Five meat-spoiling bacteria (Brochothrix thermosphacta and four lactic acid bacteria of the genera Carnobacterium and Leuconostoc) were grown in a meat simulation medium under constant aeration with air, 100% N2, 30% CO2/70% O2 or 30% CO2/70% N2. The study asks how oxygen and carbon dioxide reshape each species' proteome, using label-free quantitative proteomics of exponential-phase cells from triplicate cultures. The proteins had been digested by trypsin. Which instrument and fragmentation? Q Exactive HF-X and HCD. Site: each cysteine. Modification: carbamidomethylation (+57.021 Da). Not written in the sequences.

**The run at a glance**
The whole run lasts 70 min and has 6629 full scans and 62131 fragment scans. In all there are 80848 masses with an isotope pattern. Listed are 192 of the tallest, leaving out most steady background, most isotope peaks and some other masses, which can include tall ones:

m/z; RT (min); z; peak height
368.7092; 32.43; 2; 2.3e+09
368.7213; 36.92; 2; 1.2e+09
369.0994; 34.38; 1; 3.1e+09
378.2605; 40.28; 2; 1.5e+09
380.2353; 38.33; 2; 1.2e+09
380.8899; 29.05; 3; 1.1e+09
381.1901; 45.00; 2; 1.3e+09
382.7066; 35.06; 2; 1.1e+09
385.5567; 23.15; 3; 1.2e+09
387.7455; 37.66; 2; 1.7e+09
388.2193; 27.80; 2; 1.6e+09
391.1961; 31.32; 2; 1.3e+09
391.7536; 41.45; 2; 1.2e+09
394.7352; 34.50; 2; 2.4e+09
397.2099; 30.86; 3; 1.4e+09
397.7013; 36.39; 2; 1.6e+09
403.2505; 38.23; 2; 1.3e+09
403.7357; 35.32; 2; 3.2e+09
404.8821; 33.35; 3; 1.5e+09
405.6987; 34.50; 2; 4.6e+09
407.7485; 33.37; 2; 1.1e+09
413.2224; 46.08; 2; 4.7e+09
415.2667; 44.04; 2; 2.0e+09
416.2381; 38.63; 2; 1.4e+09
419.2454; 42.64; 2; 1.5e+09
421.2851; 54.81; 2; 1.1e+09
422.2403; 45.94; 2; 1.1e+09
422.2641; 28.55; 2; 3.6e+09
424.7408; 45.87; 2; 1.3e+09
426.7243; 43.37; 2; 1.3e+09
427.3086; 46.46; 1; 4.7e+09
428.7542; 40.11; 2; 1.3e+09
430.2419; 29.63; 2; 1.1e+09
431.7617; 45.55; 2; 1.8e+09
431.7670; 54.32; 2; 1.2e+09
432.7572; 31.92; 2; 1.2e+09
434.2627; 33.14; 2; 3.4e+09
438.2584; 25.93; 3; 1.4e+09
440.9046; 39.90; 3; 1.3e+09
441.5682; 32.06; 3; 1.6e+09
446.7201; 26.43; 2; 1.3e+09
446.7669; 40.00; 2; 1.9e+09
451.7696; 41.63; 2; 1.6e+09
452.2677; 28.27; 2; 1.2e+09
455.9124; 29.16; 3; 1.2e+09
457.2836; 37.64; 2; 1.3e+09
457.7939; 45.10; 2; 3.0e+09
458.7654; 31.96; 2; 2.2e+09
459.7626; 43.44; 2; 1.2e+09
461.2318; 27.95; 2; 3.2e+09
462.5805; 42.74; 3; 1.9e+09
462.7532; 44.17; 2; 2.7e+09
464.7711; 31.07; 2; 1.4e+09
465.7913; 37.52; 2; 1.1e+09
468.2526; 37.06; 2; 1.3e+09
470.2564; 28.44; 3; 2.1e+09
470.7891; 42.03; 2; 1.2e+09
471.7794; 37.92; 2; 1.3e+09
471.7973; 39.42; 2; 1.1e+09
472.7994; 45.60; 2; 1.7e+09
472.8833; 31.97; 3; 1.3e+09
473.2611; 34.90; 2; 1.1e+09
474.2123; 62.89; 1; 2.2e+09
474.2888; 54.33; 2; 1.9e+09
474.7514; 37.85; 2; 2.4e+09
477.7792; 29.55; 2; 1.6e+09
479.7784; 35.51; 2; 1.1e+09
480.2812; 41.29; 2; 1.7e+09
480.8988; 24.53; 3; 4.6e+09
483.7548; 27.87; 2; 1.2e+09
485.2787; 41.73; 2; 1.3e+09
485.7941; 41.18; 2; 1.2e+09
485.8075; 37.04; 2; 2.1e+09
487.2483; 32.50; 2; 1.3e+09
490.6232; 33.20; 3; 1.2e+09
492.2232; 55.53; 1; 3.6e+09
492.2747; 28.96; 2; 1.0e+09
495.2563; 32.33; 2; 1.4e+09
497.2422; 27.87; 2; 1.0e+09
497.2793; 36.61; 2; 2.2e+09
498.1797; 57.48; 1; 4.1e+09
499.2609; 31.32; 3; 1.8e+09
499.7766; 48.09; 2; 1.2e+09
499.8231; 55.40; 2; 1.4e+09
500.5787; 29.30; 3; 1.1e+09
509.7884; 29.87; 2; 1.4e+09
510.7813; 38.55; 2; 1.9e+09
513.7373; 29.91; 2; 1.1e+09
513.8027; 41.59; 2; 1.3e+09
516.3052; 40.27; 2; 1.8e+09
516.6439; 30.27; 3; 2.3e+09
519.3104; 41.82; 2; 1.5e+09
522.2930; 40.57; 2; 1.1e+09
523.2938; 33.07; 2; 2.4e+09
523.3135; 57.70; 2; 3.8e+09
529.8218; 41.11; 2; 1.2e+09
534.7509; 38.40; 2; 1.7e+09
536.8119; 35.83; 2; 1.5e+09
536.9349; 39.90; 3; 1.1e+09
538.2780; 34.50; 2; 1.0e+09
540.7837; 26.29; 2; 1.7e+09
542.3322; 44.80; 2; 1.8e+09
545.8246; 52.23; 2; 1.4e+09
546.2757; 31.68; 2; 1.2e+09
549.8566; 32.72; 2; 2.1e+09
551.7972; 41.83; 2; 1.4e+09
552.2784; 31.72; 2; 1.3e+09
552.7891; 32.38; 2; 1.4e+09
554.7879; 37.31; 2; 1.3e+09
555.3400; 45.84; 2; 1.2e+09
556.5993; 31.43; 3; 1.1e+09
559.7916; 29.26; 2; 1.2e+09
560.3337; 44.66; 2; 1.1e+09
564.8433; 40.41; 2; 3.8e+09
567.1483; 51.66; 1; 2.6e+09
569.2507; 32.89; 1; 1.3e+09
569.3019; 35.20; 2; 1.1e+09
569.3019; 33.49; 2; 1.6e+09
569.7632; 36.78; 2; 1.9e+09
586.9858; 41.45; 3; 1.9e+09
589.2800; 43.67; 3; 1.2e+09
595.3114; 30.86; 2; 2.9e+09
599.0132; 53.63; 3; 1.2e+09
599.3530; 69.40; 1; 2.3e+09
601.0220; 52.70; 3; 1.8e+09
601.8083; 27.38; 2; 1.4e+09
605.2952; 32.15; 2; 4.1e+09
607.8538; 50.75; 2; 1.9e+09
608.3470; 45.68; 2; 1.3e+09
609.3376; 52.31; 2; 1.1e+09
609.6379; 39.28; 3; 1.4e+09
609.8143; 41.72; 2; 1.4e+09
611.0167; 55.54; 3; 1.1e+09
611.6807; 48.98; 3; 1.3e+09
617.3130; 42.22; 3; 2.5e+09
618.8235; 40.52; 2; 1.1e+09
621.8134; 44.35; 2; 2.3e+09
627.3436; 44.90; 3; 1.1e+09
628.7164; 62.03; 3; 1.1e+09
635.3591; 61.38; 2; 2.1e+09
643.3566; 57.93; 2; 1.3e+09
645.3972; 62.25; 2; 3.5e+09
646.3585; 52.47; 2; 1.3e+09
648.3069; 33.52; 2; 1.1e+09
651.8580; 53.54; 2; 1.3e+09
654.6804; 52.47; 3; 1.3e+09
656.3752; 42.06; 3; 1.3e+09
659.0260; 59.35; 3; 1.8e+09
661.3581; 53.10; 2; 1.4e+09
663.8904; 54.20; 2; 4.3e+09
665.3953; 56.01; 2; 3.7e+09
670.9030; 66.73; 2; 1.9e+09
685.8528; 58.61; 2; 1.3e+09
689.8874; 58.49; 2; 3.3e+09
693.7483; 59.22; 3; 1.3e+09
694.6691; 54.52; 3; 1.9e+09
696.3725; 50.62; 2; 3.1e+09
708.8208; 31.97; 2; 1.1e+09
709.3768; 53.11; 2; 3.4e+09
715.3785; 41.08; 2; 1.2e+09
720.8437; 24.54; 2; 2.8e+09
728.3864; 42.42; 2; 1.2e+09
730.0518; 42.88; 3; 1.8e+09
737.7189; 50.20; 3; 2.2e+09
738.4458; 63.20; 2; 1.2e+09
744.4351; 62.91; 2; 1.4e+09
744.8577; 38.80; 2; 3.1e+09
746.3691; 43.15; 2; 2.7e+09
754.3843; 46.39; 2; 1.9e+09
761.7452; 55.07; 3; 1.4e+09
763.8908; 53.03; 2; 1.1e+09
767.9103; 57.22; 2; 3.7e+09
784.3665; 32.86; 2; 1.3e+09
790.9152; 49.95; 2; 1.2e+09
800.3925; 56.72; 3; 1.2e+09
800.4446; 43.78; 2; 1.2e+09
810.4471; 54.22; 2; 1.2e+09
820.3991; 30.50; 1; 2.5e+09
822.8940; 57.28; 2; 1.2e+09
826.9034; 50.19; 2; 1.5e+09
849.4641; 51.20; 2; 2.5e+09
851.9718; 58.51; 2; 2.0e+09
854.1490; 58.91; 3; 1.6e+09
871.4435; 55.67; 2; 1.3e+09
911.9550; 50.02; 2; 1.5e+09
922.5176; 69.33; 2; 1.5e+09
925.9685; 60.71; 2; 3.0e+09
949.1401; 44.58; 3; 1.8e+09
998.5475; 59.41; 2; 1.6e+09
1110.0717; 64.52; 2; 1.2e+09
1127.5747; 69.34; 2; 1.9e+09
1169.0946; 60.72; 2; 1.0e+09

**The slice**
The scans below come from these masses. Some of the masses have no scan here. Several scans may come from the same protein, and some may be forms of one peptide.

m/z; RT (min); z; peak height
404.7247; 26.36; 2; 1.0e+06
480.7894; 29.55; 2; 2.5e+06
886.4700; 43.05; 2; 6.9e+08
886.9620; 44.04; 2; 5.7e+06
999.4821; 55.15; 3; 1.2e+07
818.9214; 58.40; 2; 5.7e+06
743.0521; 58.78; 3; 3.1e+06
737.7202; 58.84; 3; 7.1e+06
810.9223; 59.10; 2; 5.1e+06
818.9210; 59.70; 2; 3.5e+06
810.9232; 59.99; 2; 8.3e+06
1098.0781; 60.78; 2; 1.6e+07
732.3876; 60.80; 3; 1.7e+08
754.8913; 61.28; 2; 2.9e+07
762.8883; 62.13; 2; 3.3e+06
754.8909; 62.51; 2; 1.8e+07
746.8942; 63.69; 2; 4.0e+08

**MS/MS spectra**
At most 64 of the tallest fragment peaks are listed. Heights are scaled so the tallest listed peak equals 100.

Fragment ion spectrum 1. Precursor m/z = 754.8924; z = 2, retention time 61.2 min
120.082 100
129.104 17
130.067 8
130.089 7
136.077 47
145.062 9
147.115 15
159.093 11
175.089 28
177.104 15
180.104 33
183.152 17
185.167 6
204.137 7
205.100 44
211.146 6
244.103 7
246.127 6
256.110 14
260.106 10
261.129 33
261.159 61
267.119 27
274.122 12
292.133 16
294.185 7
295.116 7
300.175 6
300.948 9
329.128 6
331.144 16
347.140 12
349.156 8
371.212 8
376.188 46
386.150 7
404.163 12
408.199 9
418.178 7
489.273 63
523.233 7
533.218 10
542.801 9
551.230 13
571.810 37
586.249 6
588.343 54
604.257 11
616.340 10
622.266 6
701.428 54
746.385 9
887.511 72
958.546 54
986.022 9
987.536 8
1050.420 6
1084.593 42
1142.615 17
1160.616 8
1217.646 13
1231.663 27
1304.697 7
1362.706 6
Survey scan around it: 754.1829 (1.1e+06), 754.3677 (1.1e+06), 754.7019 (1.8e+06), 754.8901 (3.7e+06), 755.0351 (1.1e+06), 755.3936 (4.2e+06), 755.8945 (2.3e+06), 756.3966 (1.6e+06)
Candidate sequences: {"FGSGW[+15.9949]AWLVLDGGK": "probable, 90%"}
From: Superoxide dismutase (RAK27_06305, A0AAW9JUK5)
Peak labels: 120.082 = immonium F, 129.104 = y1-H2O+, 130.089 = y1-NH3+, 145.062 = internal-GS, 147.115 = y1+, 159.093 = immonium W, 177.104 = a2+, 204.137 = y2+, 205.100 = b2+, 260.106 = internal-GW[+15.9949], 261.159 = y3+, 274.122 = b3-H2O+, 292.133 = b3+, 300.175 = internal-WL, 329.128 = internal-SGW[+15.9949]-H2O, 331.144 = b4-H2O+, 347.140 = internal-SGW[+15.9949], 349.156 = b4+, 371.212 = internal-AWL, 376.188 = y4+, 404.163 = internal-GSGW[+15.9949], 418.178 = internal-SGW[+15.9949]A, 489.273 = y5+, 523.233 = a5+, 533.218 = b5-H2O+, 551.230 = b5+, 571.810 = y10-H2O++, 588.343 = y6+, 604.257 = b6-H2O+, 622.266 = b6+, 701.428 = y7+, 887.511 = y8+, 958.546 = y9+, 1142.615 = y10-H2O+, 1160.616 = y10+, 1217.646 = y11+

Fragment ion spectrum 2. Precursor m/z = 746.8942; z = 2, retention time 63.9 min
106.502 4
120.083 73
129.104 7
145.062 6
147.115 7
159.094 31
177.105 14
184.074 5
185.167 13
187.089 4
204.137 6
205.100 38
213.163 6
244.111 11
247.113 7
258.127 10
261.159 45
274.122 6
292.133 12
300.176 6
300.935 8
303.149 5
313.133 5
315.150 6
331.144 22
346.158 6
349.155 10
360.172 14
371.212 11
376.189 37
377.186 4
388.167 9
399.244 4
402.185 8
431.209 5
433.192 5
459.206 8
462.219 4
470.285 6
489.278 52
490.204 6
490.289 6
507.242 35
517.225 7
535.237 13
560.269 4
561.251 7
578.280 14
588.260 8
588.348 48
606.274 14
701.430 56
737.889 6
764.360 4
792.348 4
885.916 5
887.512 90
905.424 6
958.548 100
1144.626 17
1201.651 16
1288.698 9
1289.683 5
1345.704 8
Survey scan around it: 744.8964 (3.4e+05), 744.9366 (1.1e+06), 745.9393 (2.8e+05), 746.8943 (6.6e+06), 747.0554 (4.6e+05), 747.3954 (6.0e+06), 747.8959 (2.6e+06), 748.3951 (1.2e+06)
Compared with scan 1, this peptide measures about 16.00 Da lighter. The peaks in common include that scan's y2+, y3+, y4+, y5+, y6+, y7+, y8+ and y9+. Shifted by that mass: that scan's b5+ to 535.237, b6+ to 606.274, y10+ to 1144.626, y11+ to 1201.651.
Candidate sequences: {"FGSGWAWLVLDGGK": "confident, 99%"}
From: Superoxide dismutase (RAK27_06305, A0AAW9JUK5)
Peak labels: 120.083 = immonium F, 129.104 = y1-H2O+, 145.062 = internal-GS, 147.115 = y1+, 159.094 = immonium W, 177.105 = a2+, 185.167 = internal-LV-CO, 187.089 = b2-H2O+, 204.137 = y2+, 205.100 = b2+, 213.163 = internal-LV, 244.111 = internal-GW, 258.127 = internal-WA, 261.159 = y3+, 274.122 = b3-H2O+, 292.133 = b3+, 300.176 = internal-WL, 315.150 = internal-GWA, 331.144 = b4-H2O+, 349.155 = b4+, 371.212 = internal-AWL, 376.189 = y4+, 388.167 = internal-GSGW, 399.244 = internal-WLV, 402.185 = internal-SGWA, 470.285 = internal-AWLV, 489.278 = y5+, 507.242 = a5+, 517.225 = b5-H2O+, 535.237 = b5+, 578.280 = a6+, 588.260 = b6-H2O+, 588.348 = y6+, 606.274 = b6+, 701.430 = y7+, 737.889 = parent-H2O++, 764.360 = a7+, 792.348 = b7+, 887.512 = y8+, 958.548 = y9+, 1144.626 = y10+, 1201.651 = y11+, 1288.698 = y12+, 1345.704 = y13+

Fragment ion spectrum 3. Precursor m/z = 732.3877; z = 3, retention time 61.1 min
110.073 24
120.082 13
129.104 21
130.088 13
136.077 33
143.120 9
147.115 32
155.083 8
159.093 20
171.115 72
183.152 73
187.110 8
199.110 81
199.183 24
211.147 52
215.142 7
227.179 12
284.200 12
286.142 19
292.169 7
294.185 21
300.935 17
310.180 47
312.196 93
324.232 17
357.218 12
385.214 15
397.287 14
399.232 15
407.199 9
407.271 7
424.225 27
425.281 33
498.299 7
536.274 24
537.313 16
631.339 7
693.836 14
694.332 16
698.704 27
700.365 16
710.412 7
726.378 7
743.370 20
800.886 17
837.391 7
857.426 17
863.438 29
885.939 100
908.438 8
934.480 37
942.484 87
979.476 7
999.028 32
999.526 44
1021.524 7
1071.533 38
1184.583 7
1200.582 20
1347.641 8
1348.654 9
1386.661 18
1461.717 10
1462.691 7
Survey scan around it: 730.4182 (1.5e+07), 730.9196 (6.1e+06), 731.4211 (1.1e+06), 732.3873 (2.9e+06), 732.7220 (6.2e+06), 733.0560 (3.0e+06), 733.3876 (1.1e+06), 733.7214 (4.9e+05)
Candidate sequences: {"TPILGLDVWEHAYYLNYK": "confident, 99%"}
From: Superoxide dismutase (RAK27_06305, A0AAW9JUK5)
Peak labels: 110.073 = immonium H, 129.104 = y1-H2O+, 130.088 = y1-NH3+, 136.077 = immonium Y, 147.115 = y1+, 159.093 = immonium W, 171.115 = a2+, 183.152 = internal-PI-CO, 199.110 = b2+, 199.183 = internal-IL-CO, 211.147 = internal-PI, 227.179 = internal-IL, 284.200 = a3+, 286.142 = internal-GLD, 292.169 = y2-H2O+, 294.185 = b3-H2O+, 310.180 = y2+, 312.196 = b3+, 324.232 = internal-PIL, 385.214 = internal-GLDV, 397.287 = a4+, 399.232 = internal-LGLD, 407.199 = y3-NH3+, 407.271 = b4-H2O+, 424.225 = y3+, 425.281 = b4+, 536.274 = y8++, 537.313 = y4+, 631.339 = b11++, 693.836 = y10++, 694.332 = y10++ isotope, 698.704 = y17+++, 710.412 = b7+, 726.378 = parent-H2O+++, 743.370 = y11++, 800.886 = y12++, 857.426 = y13++, 863.438 = y6+, 885.939 = y14++, 934.480 = y7+, 942.484 = y15++, 999.028 = y16++, 999.526 = y16++ isotope, 1071.533 = y8+, 1200.582 = y9+, 1386.661 = y10+

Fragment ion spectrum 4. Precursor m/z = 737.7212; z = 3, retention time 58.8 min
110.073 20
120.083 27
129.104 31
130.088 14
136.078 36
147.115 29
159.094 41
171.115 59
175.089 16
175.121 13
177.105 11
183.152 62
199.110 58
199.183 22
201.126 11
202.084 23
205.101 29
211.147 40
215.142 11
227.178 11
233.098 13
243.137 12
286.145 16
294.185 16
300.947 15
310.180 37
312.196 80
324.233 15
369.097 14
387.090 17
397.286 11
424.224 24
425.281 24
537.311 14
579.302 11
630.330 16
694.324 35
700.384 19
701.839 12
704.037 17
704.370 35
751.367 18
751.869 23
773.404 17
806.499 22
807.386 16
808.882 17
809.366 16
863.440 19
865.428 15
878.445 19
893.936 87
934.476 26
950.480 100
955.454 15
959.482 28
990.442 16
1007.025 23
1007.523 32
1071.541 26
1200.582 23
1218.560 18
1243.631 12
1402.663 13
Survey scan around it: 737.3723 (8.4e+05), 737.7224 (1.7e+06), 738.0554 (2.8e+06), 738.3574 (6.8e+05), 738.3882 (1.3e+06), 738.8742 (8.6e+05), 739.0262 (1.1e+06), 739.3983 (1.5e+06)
Relative to scan 3, the neutral mass is about 16.00 Da heavier. Shared peaks include that scan's y1+, y2+, y3+, y4+, y6+, y7+, y8+ and y9+. Moved by the same mass, divided by the ion's charge: scan 3's y10+ to 1402.663, y10++ to 701.839, y11++ to 751.367, y12++ to 808.882, y13++ to 865.428.
Candidate sequences: {"TPILGLDVW[+15.9949]EHAYYLNYK": "probable, 90%"}
From: Superoxide dismutase (RAK27_06305, A0AAW9JUK5)
Peak labels: 110.073 = immonium H, 129.104 = y1-H2O+, 130.088 = y1-NH3+, 136.078 = immonium Y, 147.115 = y1+, 159.094 = immonium W, 171.115 = a2+, 183.152 = internal-PI-CO, 199.110 = b2+, 199.183 = internal-IL-CO, 211.147 = internal-PI, 227.178 = internal-IL, 286.145 = internal-GLD, 294.185 = b3-H2O+, 310.180 = y2+, 312.196 = b3+, 324.233 = internal-PIL, 397.286 = a4+, 424.224 = y3+, 425.281 = b4+, 537.311 = y4+, 630.330 = b11-H2O++, 701.839 = y10++, 704.037 = y17+++, 704.370 = y17+++ isotope, 751.367 = y11++, 751.869 = y11++ isotope, 808.882 = y12++, 863.440 = y6+, 865.428 = y13++, 893.936 = y14++, 934.476 = y7+, 950.480 = y15++, 1007.025 = y16++, 1007.523 = y16++ isotope, 1071.541 = y8+, 1200.582 = y9+, 1402.663 = y10+

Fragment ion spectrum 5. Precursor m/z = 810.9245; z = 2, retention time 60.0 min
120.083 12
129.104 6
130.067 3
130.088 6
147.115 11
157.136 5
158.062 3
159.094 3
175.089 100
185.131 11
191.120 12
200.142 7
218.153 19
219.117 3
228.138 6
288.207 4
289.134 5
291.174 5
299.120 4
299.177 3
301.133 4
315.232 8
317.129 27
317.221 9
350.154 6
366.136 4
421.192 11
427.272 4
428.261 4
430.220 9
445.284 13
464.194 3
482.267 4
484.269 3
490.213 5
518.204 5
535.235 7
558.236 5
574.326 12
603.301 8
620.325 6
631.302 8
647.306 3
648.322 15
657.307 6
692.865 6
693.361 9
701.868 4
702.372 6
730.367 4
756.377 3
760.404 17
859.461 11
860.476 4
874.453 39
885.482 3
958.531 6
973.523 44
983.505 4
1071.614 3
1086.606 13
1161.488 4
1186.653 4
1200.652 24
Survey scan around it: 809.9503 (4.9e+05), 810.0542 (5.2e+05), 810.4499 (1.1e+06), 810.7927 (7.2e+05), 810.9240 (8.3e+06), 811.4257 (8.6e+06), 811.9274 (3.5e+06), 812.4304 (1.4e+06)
Candidate sequences: {"AFW[+15.9949]NLVNWEQVAK": "probable, 90%"}
From: Superoxide dismutase (RAK27_06305, A0AAW9JUK5)
Peak labels: 120.083 = immonium F, 129.104 = y1-H2O+, 130.088 = y1-NH3+, 147.115 = y1+, 159.094 = immonium W, 191.120 = a2+, 200.142 = y2-H2O+, 218.153 = y2+, 219.117 = b2+, 228.138 = internal-NL, 289.134 = internal-W[+15.9949]N-CO, 299.177 = internal-QVA, 301.133 = internal-NW, 317.129 = internal-W[+15.9949]N, 317.221 = y3+, 350.154 = internal-FW[+15.9949], 421.192 = b3+, 427.272 = y4-H2O+, 428.261 = y4-NH3+, 445.284 = y4+, 535.235 = b4+, 558.236 = internal-NWEQ, 574.326 = y5+, 620.325 = a5+, 631.302 = b5-NH3+, 648.322 = b5+, 692.865 = y11-H2O++, 693.361 = y11-NH3++, 701.868 = y11++, 702.372 = y11++ isotope, 730.367 = b6-NH3+, 760.404 = y6+, 874.453 = y7+, 973.523 = y8+, 1086.606 = y9+, 1200.652 = y10+

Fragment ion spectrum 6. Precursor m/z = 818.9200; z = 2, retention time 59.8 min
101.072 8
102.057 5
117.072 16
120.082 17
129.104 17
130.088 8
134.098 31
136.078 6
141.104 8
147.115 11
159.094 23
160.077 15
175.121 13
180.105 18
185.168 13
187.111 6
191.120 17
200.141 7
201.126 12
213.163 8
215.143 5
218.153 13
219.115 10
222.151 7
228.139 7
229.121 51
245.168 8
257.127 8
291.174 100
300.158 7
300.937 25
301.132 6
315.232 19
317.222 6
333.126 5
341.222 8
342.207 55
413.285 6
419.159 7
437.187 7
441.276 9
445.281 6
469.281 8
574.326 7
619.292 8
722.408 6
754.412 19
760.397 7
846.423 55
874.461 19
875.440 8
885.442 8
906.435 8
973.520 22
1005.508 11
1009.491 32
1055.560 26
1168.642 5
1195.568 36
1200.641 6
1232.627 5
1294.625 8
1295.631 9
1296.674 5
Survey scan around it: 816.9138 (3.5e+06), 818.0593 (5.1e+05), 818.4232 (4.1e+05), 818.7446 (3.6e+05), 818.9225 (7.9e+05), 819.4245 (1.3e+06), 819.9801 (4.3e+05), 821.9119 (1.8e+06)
Relative to scan 5, this peptide measures about 15.99 Da heavier. Shared peaks include scan 5's b2+, y1+, y2+, y3+, y4+, y5+, y8+ and y10+. Moved by the same mass: scan 5's b3+ to 437.187.
Candidate sequences: {"AFW[+31.9898]NLVNWEQVAK": "likely, 75%"}
From: Superoxide dismutase (RAK27_06305, A0AAW9JUK5), if the peptide is right
Peak labels: 101.072 = immonium Q, 102.057 = immonium E, 120.082 = immonium F, 129.104 = y1-H2O+, 130.088 = y1-NH3+, 147.115 = y1+, 159.094 = immonium W, 191.120 = a2+, 200.141 = y2-H2O+, 201.126 = y2-NH3+, 218.153 = y2+, 219.115 = b2+, 317.222 = y3+, 437.187 = b3+, 445.281 = y4+, 574.326 = y5+, 973.520 = y8+, 1200.641 = y10+

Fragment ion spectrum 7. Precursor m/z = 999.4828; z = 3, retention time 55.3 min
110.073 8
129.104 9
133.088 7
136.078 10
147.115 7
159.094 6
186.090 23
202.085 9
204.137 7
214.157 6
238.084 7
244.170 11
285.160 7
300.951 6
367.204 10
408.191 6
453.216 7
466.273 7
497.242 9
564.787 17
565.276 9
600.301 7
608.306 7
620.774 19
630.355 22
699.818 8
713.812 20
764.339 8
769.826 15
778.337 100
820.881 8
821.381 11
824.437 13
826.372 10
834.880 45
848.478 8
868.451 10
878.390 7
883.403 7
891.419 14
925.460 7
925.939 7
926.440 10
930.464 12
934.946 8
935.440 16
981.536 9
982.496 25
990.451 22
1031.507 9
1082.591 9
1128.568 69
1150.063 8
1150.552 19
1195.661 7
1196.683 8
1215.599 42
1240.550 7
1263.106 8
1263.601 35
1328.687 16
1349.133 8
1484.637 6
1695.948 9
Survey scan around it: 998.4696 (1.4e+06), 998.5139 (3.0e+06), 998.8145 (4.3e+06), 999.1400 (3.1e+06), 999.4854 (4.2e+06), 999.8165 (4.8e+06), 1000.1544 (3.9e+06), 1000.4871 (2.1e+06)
Candidate sequences: {"NNGGGHANHSFFWEILSPTGGGEPTGEVK": "probable, 90%"}
From: Superoxide dismutase (RAK27_06305, A0AAW9JUK5)
Peak labels: 110.073 = immonium H, 129.104 = y1-H2O+, 147.115 = y1+, 159.094 = immonium W, 186.090 = internal-AN, 564.787 = y12++, 608.306 = y13++, 620.774 = b12++, 630.355 = y6+, 713.812 = b13++, 769.826 = b14-NH3++, 778.337 = b14++, 826.372 = b15-NH3++, 834.880 = b15++, 891.419 = b16++, 925.939 = b17-H2O++, 926.440 = b17-H2O++ isotope, 930.464 = y10+, 934.946 = b17++, 935.440 = b17++ isotope, 1031.507 = y11+, 1128.568 = y12+, 1215.599 = y13+, 1240.550 = b12+, 1328.687 = y14+

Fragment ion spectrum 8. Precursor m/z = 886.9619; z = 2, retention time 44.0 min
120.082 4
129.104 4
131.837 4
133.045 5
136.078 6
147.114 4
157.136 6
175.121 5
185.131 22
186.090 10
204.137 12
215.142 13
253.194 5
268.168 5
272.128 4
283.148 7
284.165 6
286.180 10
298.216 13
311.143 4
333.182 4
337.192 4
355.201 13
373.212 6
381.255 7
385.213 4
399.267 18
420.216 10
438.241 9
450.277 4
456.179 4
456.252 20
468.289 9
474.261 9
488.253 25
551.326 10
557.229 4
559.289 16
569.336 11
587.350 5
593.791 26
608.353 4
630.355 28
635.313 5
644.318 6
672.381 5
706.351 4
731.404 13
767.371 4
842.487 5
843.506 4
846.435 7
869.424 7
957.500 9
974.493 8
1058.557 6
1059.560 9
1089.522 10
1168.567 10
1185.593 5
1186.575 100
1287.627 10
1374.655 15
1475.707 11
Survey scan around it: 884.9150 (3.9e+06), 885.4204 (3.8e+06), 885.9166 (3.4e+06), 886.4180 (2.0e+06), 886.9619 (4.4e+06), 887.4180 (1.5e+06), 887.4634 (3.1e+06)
Candidate sequences: {"LAITSTPN[+0.9840]QDTPLSEGK": "confident, 98%"}
From: Superoxide dismutase (RAK27_06305, A0AAW9JUK5)
Peak labels: 129.104 = y1-H2O+, 147.114 = y1+, 157.136 = a2+, 185.131 = b2+, 204.137 = y2+, 215.142 = internal-IT, 268.168 = internal-AIT-H2O, 286.180 = internal-AIT, 298.216 = b3+, 333.182 = y3+, 373.212 = internal-AITS, 381.255 = b4-H2O+, 399.267 = b4+, 420.216 = y4+, 456.179 = internal-PN[+0.9840]QD, 468.289 = b5-H2O+, 557.229 = internal-PN[+0.9840]QDT, 569.336 = b6-H2O+, 587.350 = b6+, 593.791 = y11++, 630.355 = y6+, 635.313 = y12-H2O++, 644.318 = y12++, 731.404 = y7+, 846.435 = y8+, 974.493 = y9+, 1089.522 = y10+, 1168.567 = y11-H2O+, 1186.575 = y11+, 1287.627 = y12+, 1374.655 = y13+, 1475.707 = y14+

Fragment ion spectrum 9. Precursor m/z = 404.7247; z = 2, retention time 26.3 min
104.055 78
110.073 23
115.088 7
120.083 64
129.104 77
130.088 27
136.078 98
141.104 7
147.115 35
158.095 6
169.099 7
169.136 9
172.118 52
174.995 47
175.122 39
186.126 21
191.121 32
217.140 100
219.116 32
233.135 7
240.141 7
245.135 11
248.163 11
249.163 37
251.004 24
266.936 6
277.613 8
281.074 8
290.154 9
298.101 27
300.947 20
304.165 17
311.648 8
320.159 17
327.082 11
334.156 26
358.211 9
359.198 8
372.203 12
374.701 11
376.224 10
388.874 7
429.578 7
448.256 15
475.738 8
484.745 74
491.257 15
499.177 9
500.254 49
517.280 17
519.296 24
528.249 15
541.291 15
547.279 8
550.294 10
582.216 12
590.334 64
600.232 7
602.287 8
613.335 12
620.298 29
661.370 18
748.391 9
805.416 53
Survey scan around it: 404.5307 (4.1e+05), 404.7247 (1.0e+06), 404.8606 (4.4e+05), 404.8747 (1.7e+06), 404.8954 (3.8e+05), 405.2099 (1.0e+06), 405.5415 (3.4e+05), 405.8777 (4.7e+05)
Candidate sequences: {"FAAAATTR": "confident, 99%"}
From: Superoxide dismutase (RAK27_06305, A0AAW9JUK5)
Peak labels: 120.083 = immonium F, 158.095 = y1-NH3+, 175.122 = y1+, 191.121 = a2+, 219.116 = b2+, 290.154 = b3+, 448.256 = y4+, 519.296 = y5+, 590.334 = y6+, 661.370 = y7+

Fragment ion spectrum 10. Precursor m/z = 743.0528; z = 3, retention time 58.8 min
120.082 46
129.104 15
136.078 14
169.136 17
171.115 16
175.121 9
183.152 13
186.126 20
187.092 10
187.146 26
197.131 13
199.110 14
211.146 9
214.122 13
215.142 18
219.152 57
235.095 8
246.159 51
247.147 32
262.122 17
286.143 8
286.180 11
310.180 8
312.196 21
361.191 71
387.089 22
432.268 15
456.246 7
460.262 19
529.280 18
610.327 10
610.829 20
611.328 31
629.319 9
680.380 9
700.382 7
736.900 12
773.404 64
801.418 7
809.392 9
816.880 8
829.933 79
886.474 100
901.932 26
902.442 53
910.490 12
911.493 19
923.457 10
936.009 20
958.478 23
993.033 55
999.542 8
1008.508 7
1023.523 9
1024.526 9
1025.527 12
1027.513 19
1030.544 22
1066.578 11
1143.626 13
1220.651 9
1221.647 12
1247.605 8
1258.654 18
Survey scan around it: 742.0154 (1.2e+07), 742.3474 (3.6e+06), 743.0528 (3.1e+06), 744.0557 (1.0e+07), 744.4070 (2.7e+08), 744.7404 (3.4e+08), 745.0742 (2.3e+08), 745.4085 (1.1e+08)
Candidate sequences: {"TPILGLDVW[+31.9898]EHAYYLNYK": "unlikely, 35%"}
From: Superoxide dismutase (RAK27_06305, A0AAW9JUK5), if the peptide is right
Peak labels: 129.104 = y1-H2O+, 136.078 = immonium Y, 171.115 = a2+, 199.110 = b2+, 310.180 = y2+, 312.196 = b3+, 816.880 = y12++, 901.932 = y14++, 902.442 = y14++ isotope, 958.478 = y15++

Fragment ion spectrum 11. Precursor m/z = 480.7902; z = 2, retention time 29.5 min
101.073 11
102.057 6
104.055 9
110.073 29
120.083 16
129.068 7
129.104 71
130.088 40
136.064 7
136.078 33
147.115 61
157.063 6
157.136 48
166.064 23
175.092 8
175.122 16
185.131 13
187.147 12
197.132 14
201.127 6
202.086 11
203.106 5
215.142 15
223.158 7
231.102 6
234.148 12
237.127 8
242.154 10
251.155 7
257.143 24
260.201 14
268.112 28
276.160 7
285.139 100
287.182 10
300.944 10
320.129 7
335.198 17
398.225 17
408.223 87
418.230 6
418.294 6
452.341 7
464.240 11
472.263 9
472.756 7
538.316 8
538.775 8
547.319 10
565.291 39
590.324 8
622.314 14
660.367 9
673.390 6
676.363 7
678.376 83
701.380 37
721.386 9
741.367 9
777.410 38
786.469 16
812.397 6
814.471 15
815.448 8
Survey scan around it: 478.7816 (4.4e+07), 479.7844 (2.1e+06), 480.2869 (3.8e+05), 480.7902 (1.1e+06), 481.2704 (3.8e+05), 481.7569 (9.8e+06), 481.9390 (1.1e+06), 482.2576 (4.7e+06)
Candidate sequences: {"NVRPAYIK": "probable, 90%"}
From: Superoxide dismutase (RAK27_06305, A0AAW9JUK5)
Peak labels: 129.104 = y1-H2O+, 130.088 = y1-NH3+, 136.078 = immonium Y, 147.115 = y1+, 260.201 = y2+, 538.316 = b5+, 673.390 = a6+, 701.380 = b6+, 786.469 = a7+, 814.471 = b7+
Further peaks fit a co-eluting peptide: FHITETSK (2+, m/z 481.76): 234.148 = y2+, 285.139 = b2+, 335.198 = y3+, 398.225 = b3+, 464.240 = y4+, 565.291 = y5+, 678.376 = y6+

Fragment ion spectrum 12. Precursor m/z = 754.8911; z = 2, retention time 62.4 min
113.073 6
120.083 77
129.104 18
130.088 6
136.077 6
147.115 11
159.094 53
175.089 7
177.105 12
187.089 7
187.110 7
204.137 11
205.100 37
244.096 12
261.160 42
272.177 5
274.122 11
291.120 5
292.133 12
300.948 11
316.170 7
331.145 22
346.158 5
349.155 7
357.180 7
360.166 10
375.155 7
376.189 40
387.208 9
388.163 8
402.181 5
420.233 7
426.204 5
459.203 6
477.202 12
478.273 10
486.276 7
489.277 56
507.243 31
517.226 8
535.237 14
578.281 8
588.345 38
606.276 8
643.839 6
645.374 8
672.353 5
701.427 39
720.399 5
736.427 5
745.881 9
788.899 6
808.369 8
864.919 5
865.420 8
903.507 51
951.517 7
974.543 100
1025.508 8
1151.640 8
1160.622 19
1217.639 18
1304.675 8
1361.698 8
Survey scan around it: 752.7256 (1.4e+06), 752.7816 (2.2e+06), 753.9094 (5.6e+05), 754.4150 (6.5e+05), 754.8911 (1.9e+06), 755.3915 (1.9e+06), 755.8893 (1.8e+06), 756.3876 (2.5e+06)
The same precursor as scan 1. A modification may sit on another residue here, which would move the fragments between the two sites. Shared peaks include scan 1's y2+, y3+, y4+, y5+, y6+, y7+, y10+ and y11+.
Candidate sequences: {"FGSGWAW[+15.9949]LVLDGGK": "probable, 90%"}
From: Superoxide dismutase (RAK27_06305, A0AAW9JUK5)
Peak labels: 120.083 = immonium F, 129.104 = y1-H2O+, 130.088 = y1-NH3+, 147.115 = y1+, 159.094 = immonium W, 177.105 = a2+, 187.089 = b2-H2O+, 187.110 = y2-NH3+, 204.137 = y2+, 205.100 = b2+, 261.160 = y3+, 274.122 = b3-H2O+, 292.133 = b3+, 316.170 = internal-W[+15.9949]L, 331.145 = b4-H2O+, 349.155 = b4+, 376.189 = y4+, 387.208 = internal-AW[+15.9949]L, 388.163 = internal-GSGW, 402.181 = internal-SGWA, 486.276 = internal-AW[+15.9949]LV, 489.277 = y5+, 507.243 = a5+, 517.226 = b5-H2O+, 535.237 = b5+, 578.281 = a6+, 588.345 = y6+, 606.276 = b6+, 643.839 = y12-H2O++, 672.353 = y13-H2O++, 701.427 = y7+, 745.881 = parent-H2O++, 903.507 = y8+, 974.543 = y9+, 1160.622 = y10+, 1217.639 = y11+, 1304.675 = y12+, 1361.698 = y13+

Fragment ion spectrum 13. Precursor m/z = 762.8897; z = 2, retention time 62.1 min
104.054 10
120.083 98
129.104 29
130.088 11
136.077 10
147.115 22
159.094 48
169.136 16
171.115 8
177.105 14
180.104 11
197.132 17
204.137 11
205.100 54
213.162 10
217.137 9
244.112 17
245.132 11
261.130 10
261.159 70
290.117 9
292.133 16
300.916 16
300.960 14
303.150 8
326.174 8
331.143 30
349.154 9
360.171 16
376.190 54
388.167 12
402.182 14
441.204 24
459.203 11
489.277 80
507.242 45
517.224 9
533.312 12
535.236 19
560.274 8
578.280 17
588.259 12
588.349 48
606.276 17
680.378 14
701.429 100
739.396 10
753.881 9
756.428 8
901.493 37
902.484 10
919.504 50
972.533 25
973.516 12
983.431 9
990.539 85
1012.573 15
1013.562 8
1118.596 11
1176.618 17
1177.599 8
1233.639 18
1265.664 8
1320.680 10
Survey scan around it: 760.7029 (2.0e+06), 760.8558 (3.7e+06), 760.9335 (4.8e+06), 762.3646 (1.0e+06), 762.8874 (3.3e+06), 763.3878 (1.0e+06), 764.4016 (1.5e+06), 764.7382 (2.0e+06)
Compared with scan 2, this peptide measures about 31.99 Da heavier. Recurring here: scan 2's b6+, y1+, y2+, y3+, y4+, y5+, y6+ and y7+. Shifted by that mass: that scan's y8+ to 919.504, y9+ to 990.539, y10+ to 1176.618, y11+ to 1233.639, y12+ to 1320.680.
Candidate sequences: {"FGSGWAW[+31.9898]LVLDGGK": "probable, 90%"}
From: Superoxide dismutase (RAK27_06305, A0AAW9JUK5)
Peak labels: 120.083 = immonium F, 129.104 = y1-H2O+, 130.088 = y1-NH3+, 147.115 = y1+, 159.094 = immonium W, 177.105 = a2+, 204.137 = y2+, 205.100 = b2+, 213.162 = internal-LV, 244.112 = internal-GW, 261.159 = y3+, 290.117 = internal-AW[+31.9898], 292.133 = b3+, 331.143 = b4-H2O+, 349.154 = b4+, 376.190 = y4+, 388.167 = internal-GSGW, 402.182 = internal-SGWA, 489.277 = y5+, 507.242 = a5+, 517.224 = b5-H2O+, 535.236 = b5+, 578.280 = a6+, 588.259 = b6-H2O+, 588.349 = y6+, 606.276 = b6+, 701.429 = y7+, 753.881 = parent-H2O++, 901.493 = y8-H2O+, 902.484 = y8-NH3+, 919.504 = y8+, 972.533 = y9-H2O+, 973.516 = y9-NH3+, 990.539 = y9+, 1176.618 = y10+, 1233.639 = y11+, 1320.680 = y12+

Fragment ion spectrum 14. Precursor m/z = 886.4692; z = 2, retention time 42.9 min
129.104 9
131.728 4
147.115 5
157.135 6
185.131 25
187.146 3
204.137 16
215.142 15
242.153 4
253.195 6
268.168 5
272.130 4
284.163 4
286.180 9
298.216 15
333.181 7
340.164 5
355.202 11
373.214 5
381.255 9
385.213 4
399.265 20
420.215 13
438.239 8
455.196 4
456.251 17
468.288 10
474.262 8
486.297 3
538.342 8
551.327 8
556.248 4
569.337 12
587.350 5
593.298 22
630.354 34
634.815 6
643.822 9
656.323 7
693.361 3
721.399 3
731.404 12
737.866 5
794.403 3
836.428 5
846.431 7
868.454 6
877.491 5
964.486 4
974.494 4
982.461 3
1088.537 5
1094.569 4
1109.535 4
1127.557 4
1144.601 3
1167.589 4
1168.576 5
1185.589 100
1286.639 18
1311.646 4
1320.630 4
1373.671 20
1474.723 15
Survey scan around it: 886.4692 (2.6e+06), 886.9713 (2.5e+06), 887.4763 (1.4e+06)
Compared with scan 8, the neutral mass is about 0.99 Da lighter. Recurring here: scan 8's y1+, y2+, y3+, y4+, y6+, y7+, y8+ and y9+. Shifted by that mass, divided by the ion's charge: that scan's y10+ to 1088.537, y11+ to 1185.589, y11++ to 593.298, y12+ to 1286.639, y12++ to 643.822.
Candidate sequences: {"LAITSTPNQDTPLSEGK": "confident, 99%"}
From: Superoxide dismutase (RAK27_06305, A0AAW9JUK5)
Peak labels: 129.104 = y1-H2O+, 147.115 = y1+, 157.135 = a2+, 185.131 = b2+, 187.146 = internal-IT-CO, 204.137 = y2+, 215.142 = internal-IT, 268.168 = internal-AIT-H2O, 286.180 = internal-AIT, 298.216 = b3+, 333.181 = y3+, 340.164 = internal-PNQ, 373.214 = internal-AITS, 381.255 = b4-H2O+, 399.265 = b4+, 420.215 = y4+, 455.196 = internal-PNQD, 468.288 = b5-H2O+, 486.297 = b5+, 556.248 = internal-PNQDT, 569.337 = b6-H2O+, 587.350 = b6+, 593.298 = y11++, 630.354 = y6+, 634.815 = y12-H2O++, 643.822 = y12++, 731.404 = y7+, 737.866 = y14++, 794.403 = y15++, 846.431 = y8+, 974.494 = y9+, 1088.537 = y10+, 1167.589 = y11-H2O+, 1185.589 = y11+, 1286.639 = y12+, 1373.671 = y13+, 1474.723 = y14+

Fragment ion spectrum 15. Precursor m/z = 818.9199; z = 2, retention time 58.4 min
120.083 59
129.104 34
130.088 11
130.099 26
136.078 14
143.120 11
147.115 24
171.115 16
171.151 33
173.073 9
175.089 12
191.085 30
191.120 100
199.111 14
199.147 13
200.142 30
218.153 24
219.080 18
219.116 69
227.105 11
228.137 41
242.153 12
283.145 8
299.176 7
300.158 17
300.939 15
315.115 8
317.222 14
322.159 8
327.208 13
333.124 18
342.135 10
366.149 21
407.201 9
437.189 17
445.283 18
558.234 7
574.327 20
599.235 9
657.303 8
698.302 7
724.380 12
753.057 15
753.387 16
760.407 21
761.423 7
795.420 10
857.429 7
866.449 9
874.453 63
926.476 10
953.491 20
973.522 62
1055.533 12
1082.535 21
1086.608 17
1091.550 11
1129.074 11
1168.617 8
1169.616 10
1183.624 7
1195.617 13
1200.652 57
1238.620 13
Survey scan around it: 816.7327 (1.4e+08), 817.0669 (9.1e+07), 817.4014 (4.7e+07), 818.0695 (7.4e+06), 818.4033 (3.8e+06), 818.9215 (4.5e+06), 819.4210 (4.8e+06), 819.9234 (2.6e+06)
Compared with scan 5, this peptide measures about 15.99 Da heavier. Recurring here: that scan's y3+, y4+, y5+, y6+, y7+, y8+, y9+ and y10+. Shifted by that mass: scan 5's b3+ to 437.189.
Candidate sequences: {"AFW[+31.9898]NLVNWEQVAK": "probable, 90%"}
From: Superoxide dismutase (RAK27_06305, A0AAW9JUK5)
Peak labels: 120.083 = immonium F, 129.104 = y1-H2O+, 130.088 = y1-NH3+, 143.120 = internal-VA-CO, 147.115 = y1+, 171.115 = internal-VA, 191.120 = a2+, 200.142 = y2-H2O+, 218.153 = y2+, 219.116 = b2+, 228.137 = internal-NL, 299.176 = internal-QVA, 317.222 = y3+, 327.208 = internal-NLV, 333.124 = internal-W[+31.9898]N, 366.149 = internal-FW[+31.9898], 437.189 = b3+, 445.283 = y4+, 558.234 = internal-NWEQ, 574.327 = y5+, 760.407 = y6+, 857.429 = y7-NH3+, 874.453 = y7+, 973.522 = y8+, 1086.608 = y9+, 1183.624 = y10-NH3+, 1200.652 = y10+

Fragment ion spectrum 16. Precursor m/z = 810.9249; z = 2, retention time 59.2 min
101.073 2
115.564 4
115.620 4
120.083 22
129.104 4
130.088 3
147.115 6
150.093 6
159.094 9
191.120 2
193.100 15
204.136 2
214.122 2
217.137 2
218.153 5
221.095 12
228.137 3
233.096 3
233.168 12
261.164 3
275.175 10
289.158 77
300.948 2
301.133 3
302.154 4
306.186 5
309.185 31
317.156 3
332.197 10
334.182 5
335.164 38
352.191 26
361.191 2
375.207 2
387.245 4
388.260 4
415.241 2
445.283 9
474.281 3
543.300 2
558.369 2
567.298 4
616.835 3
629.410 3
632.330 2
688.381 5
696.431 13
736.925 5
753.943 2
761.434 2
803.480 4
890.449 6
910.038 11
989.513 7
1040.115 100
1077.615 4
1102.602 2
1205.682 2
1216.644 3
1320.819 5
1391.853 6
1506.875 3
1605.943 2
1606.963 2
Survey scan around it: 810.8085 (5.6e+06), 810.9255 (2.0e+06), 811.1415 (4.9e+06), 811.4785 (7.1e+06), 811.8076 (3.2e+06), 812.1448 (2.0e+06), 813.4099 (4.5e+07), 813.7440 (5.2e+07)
Candidate sequences: {"AFWNLVNW[+15.9949]EQVAK": "possible, 40%"}
From: Superoxide dismutase (RAK27_06305, A0AAW9JUK5), if the peptide is right
Peak labels: 101.073 = immonium Q, 120.083 = immonium F, 129.104 = y1-H2O+, 130.088 = y1-NH3+, 147.115 = y1+, 159.094 = immonium W, 191.120 = a2+, 218.153 = y2+, 445.283 = y4+, 543.300 = y9-NH3++, 632.330 = b5+, 890.449 = y7+, 989.513 = y8+, 1102.602 = y9+, 1216.644 = y10+

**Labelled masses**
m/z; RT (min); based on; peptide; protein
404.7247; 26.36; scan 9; FAAAATTR; Superoxide dismutase (A0AAW9JUK5)
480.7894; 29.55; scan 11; NVRPAYIK; Superoxide dismutase (A0AAW9JUK5)
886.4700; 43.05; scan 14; LAITSTPNQDTPLSEGK; Superoxide dismutase (A0AAW9JUK5)
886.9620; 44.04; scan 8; LAITSTPN[+0.9840]QDTPLSEGK; Superoxide dismutase (A0AAW9JUK5)
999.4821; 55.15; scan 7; NNGGGHANHSFFWEILSPTGGGEPTGEVK; Superoxide dismutase (A0AAW9JUK5)
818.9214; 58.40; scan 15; AFW[+31.9898]NLVNWEQVAK; Superoxide dismutase (A0AAW9JUK5)
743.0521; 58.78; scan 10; TPILGLDVW[+31.9898]EHAYYLNYK (only a guess); Superoxide dismutase (A0AAW9JUK5), if the peptide is right
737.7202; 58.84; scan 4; TPILGLDVW[+15.9949]EHAYYLNYK; Superoxide dismutase (A0AAW9JUK5)
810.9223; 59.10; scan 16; AFWNLVNW[+15.9949]EQVAK (only a guess); Superoxide dismutase (A0AAW9JUK5), if the peptide is right
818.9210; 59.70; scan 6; AFW[+31.9898]NLVNWEQVAK (uncertain); Superoxide dismutase (A0AAW9JUK5), if the peptide is right
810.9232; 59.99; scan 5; AFW[+15.9949]NLVNWEQVAK; Superoxide dismutase (A0AAW9JUK5)
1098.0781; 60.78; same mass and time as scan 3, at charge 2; TPILGLDVWEHAYYLNYK; Superoxide dismutase (A0AAW9JUK5)
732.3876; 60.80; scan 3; TPILGLDVWEHAYYLNYK; Superoxide dismutase (A0AAW9JUK5)
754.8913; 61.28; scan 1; FGSGW[+15.9949]AWLVLDGGK; Superoxide dismutase (A0AAW9JUK5)
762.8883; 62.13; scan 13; FGSGWAW[+31.9898]LVLDGGK; Superoxide dismutase (A0AAW9JUK5)
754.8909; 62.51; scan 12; FGSGWAW[+15.9949]LVLDGGK; Superoxide dismutase (A0AAW9JUK5)
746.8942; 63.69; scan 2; FGSGWAWLVLDGGK; Superoxide dismutase (A0AAW9JUK5)

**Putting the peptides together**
- Scans 1, 2, 3, 4, 5, 7, 8, 9, 11, 12, 13, 14 and 15: 7 peptides of Superoxide dismutase (RAK27_06305, A0AAW9JUK5). These scans cover residues 74-102 and 119-196 of its 202 residues. Scans 6, 10 and 16 may belong here too.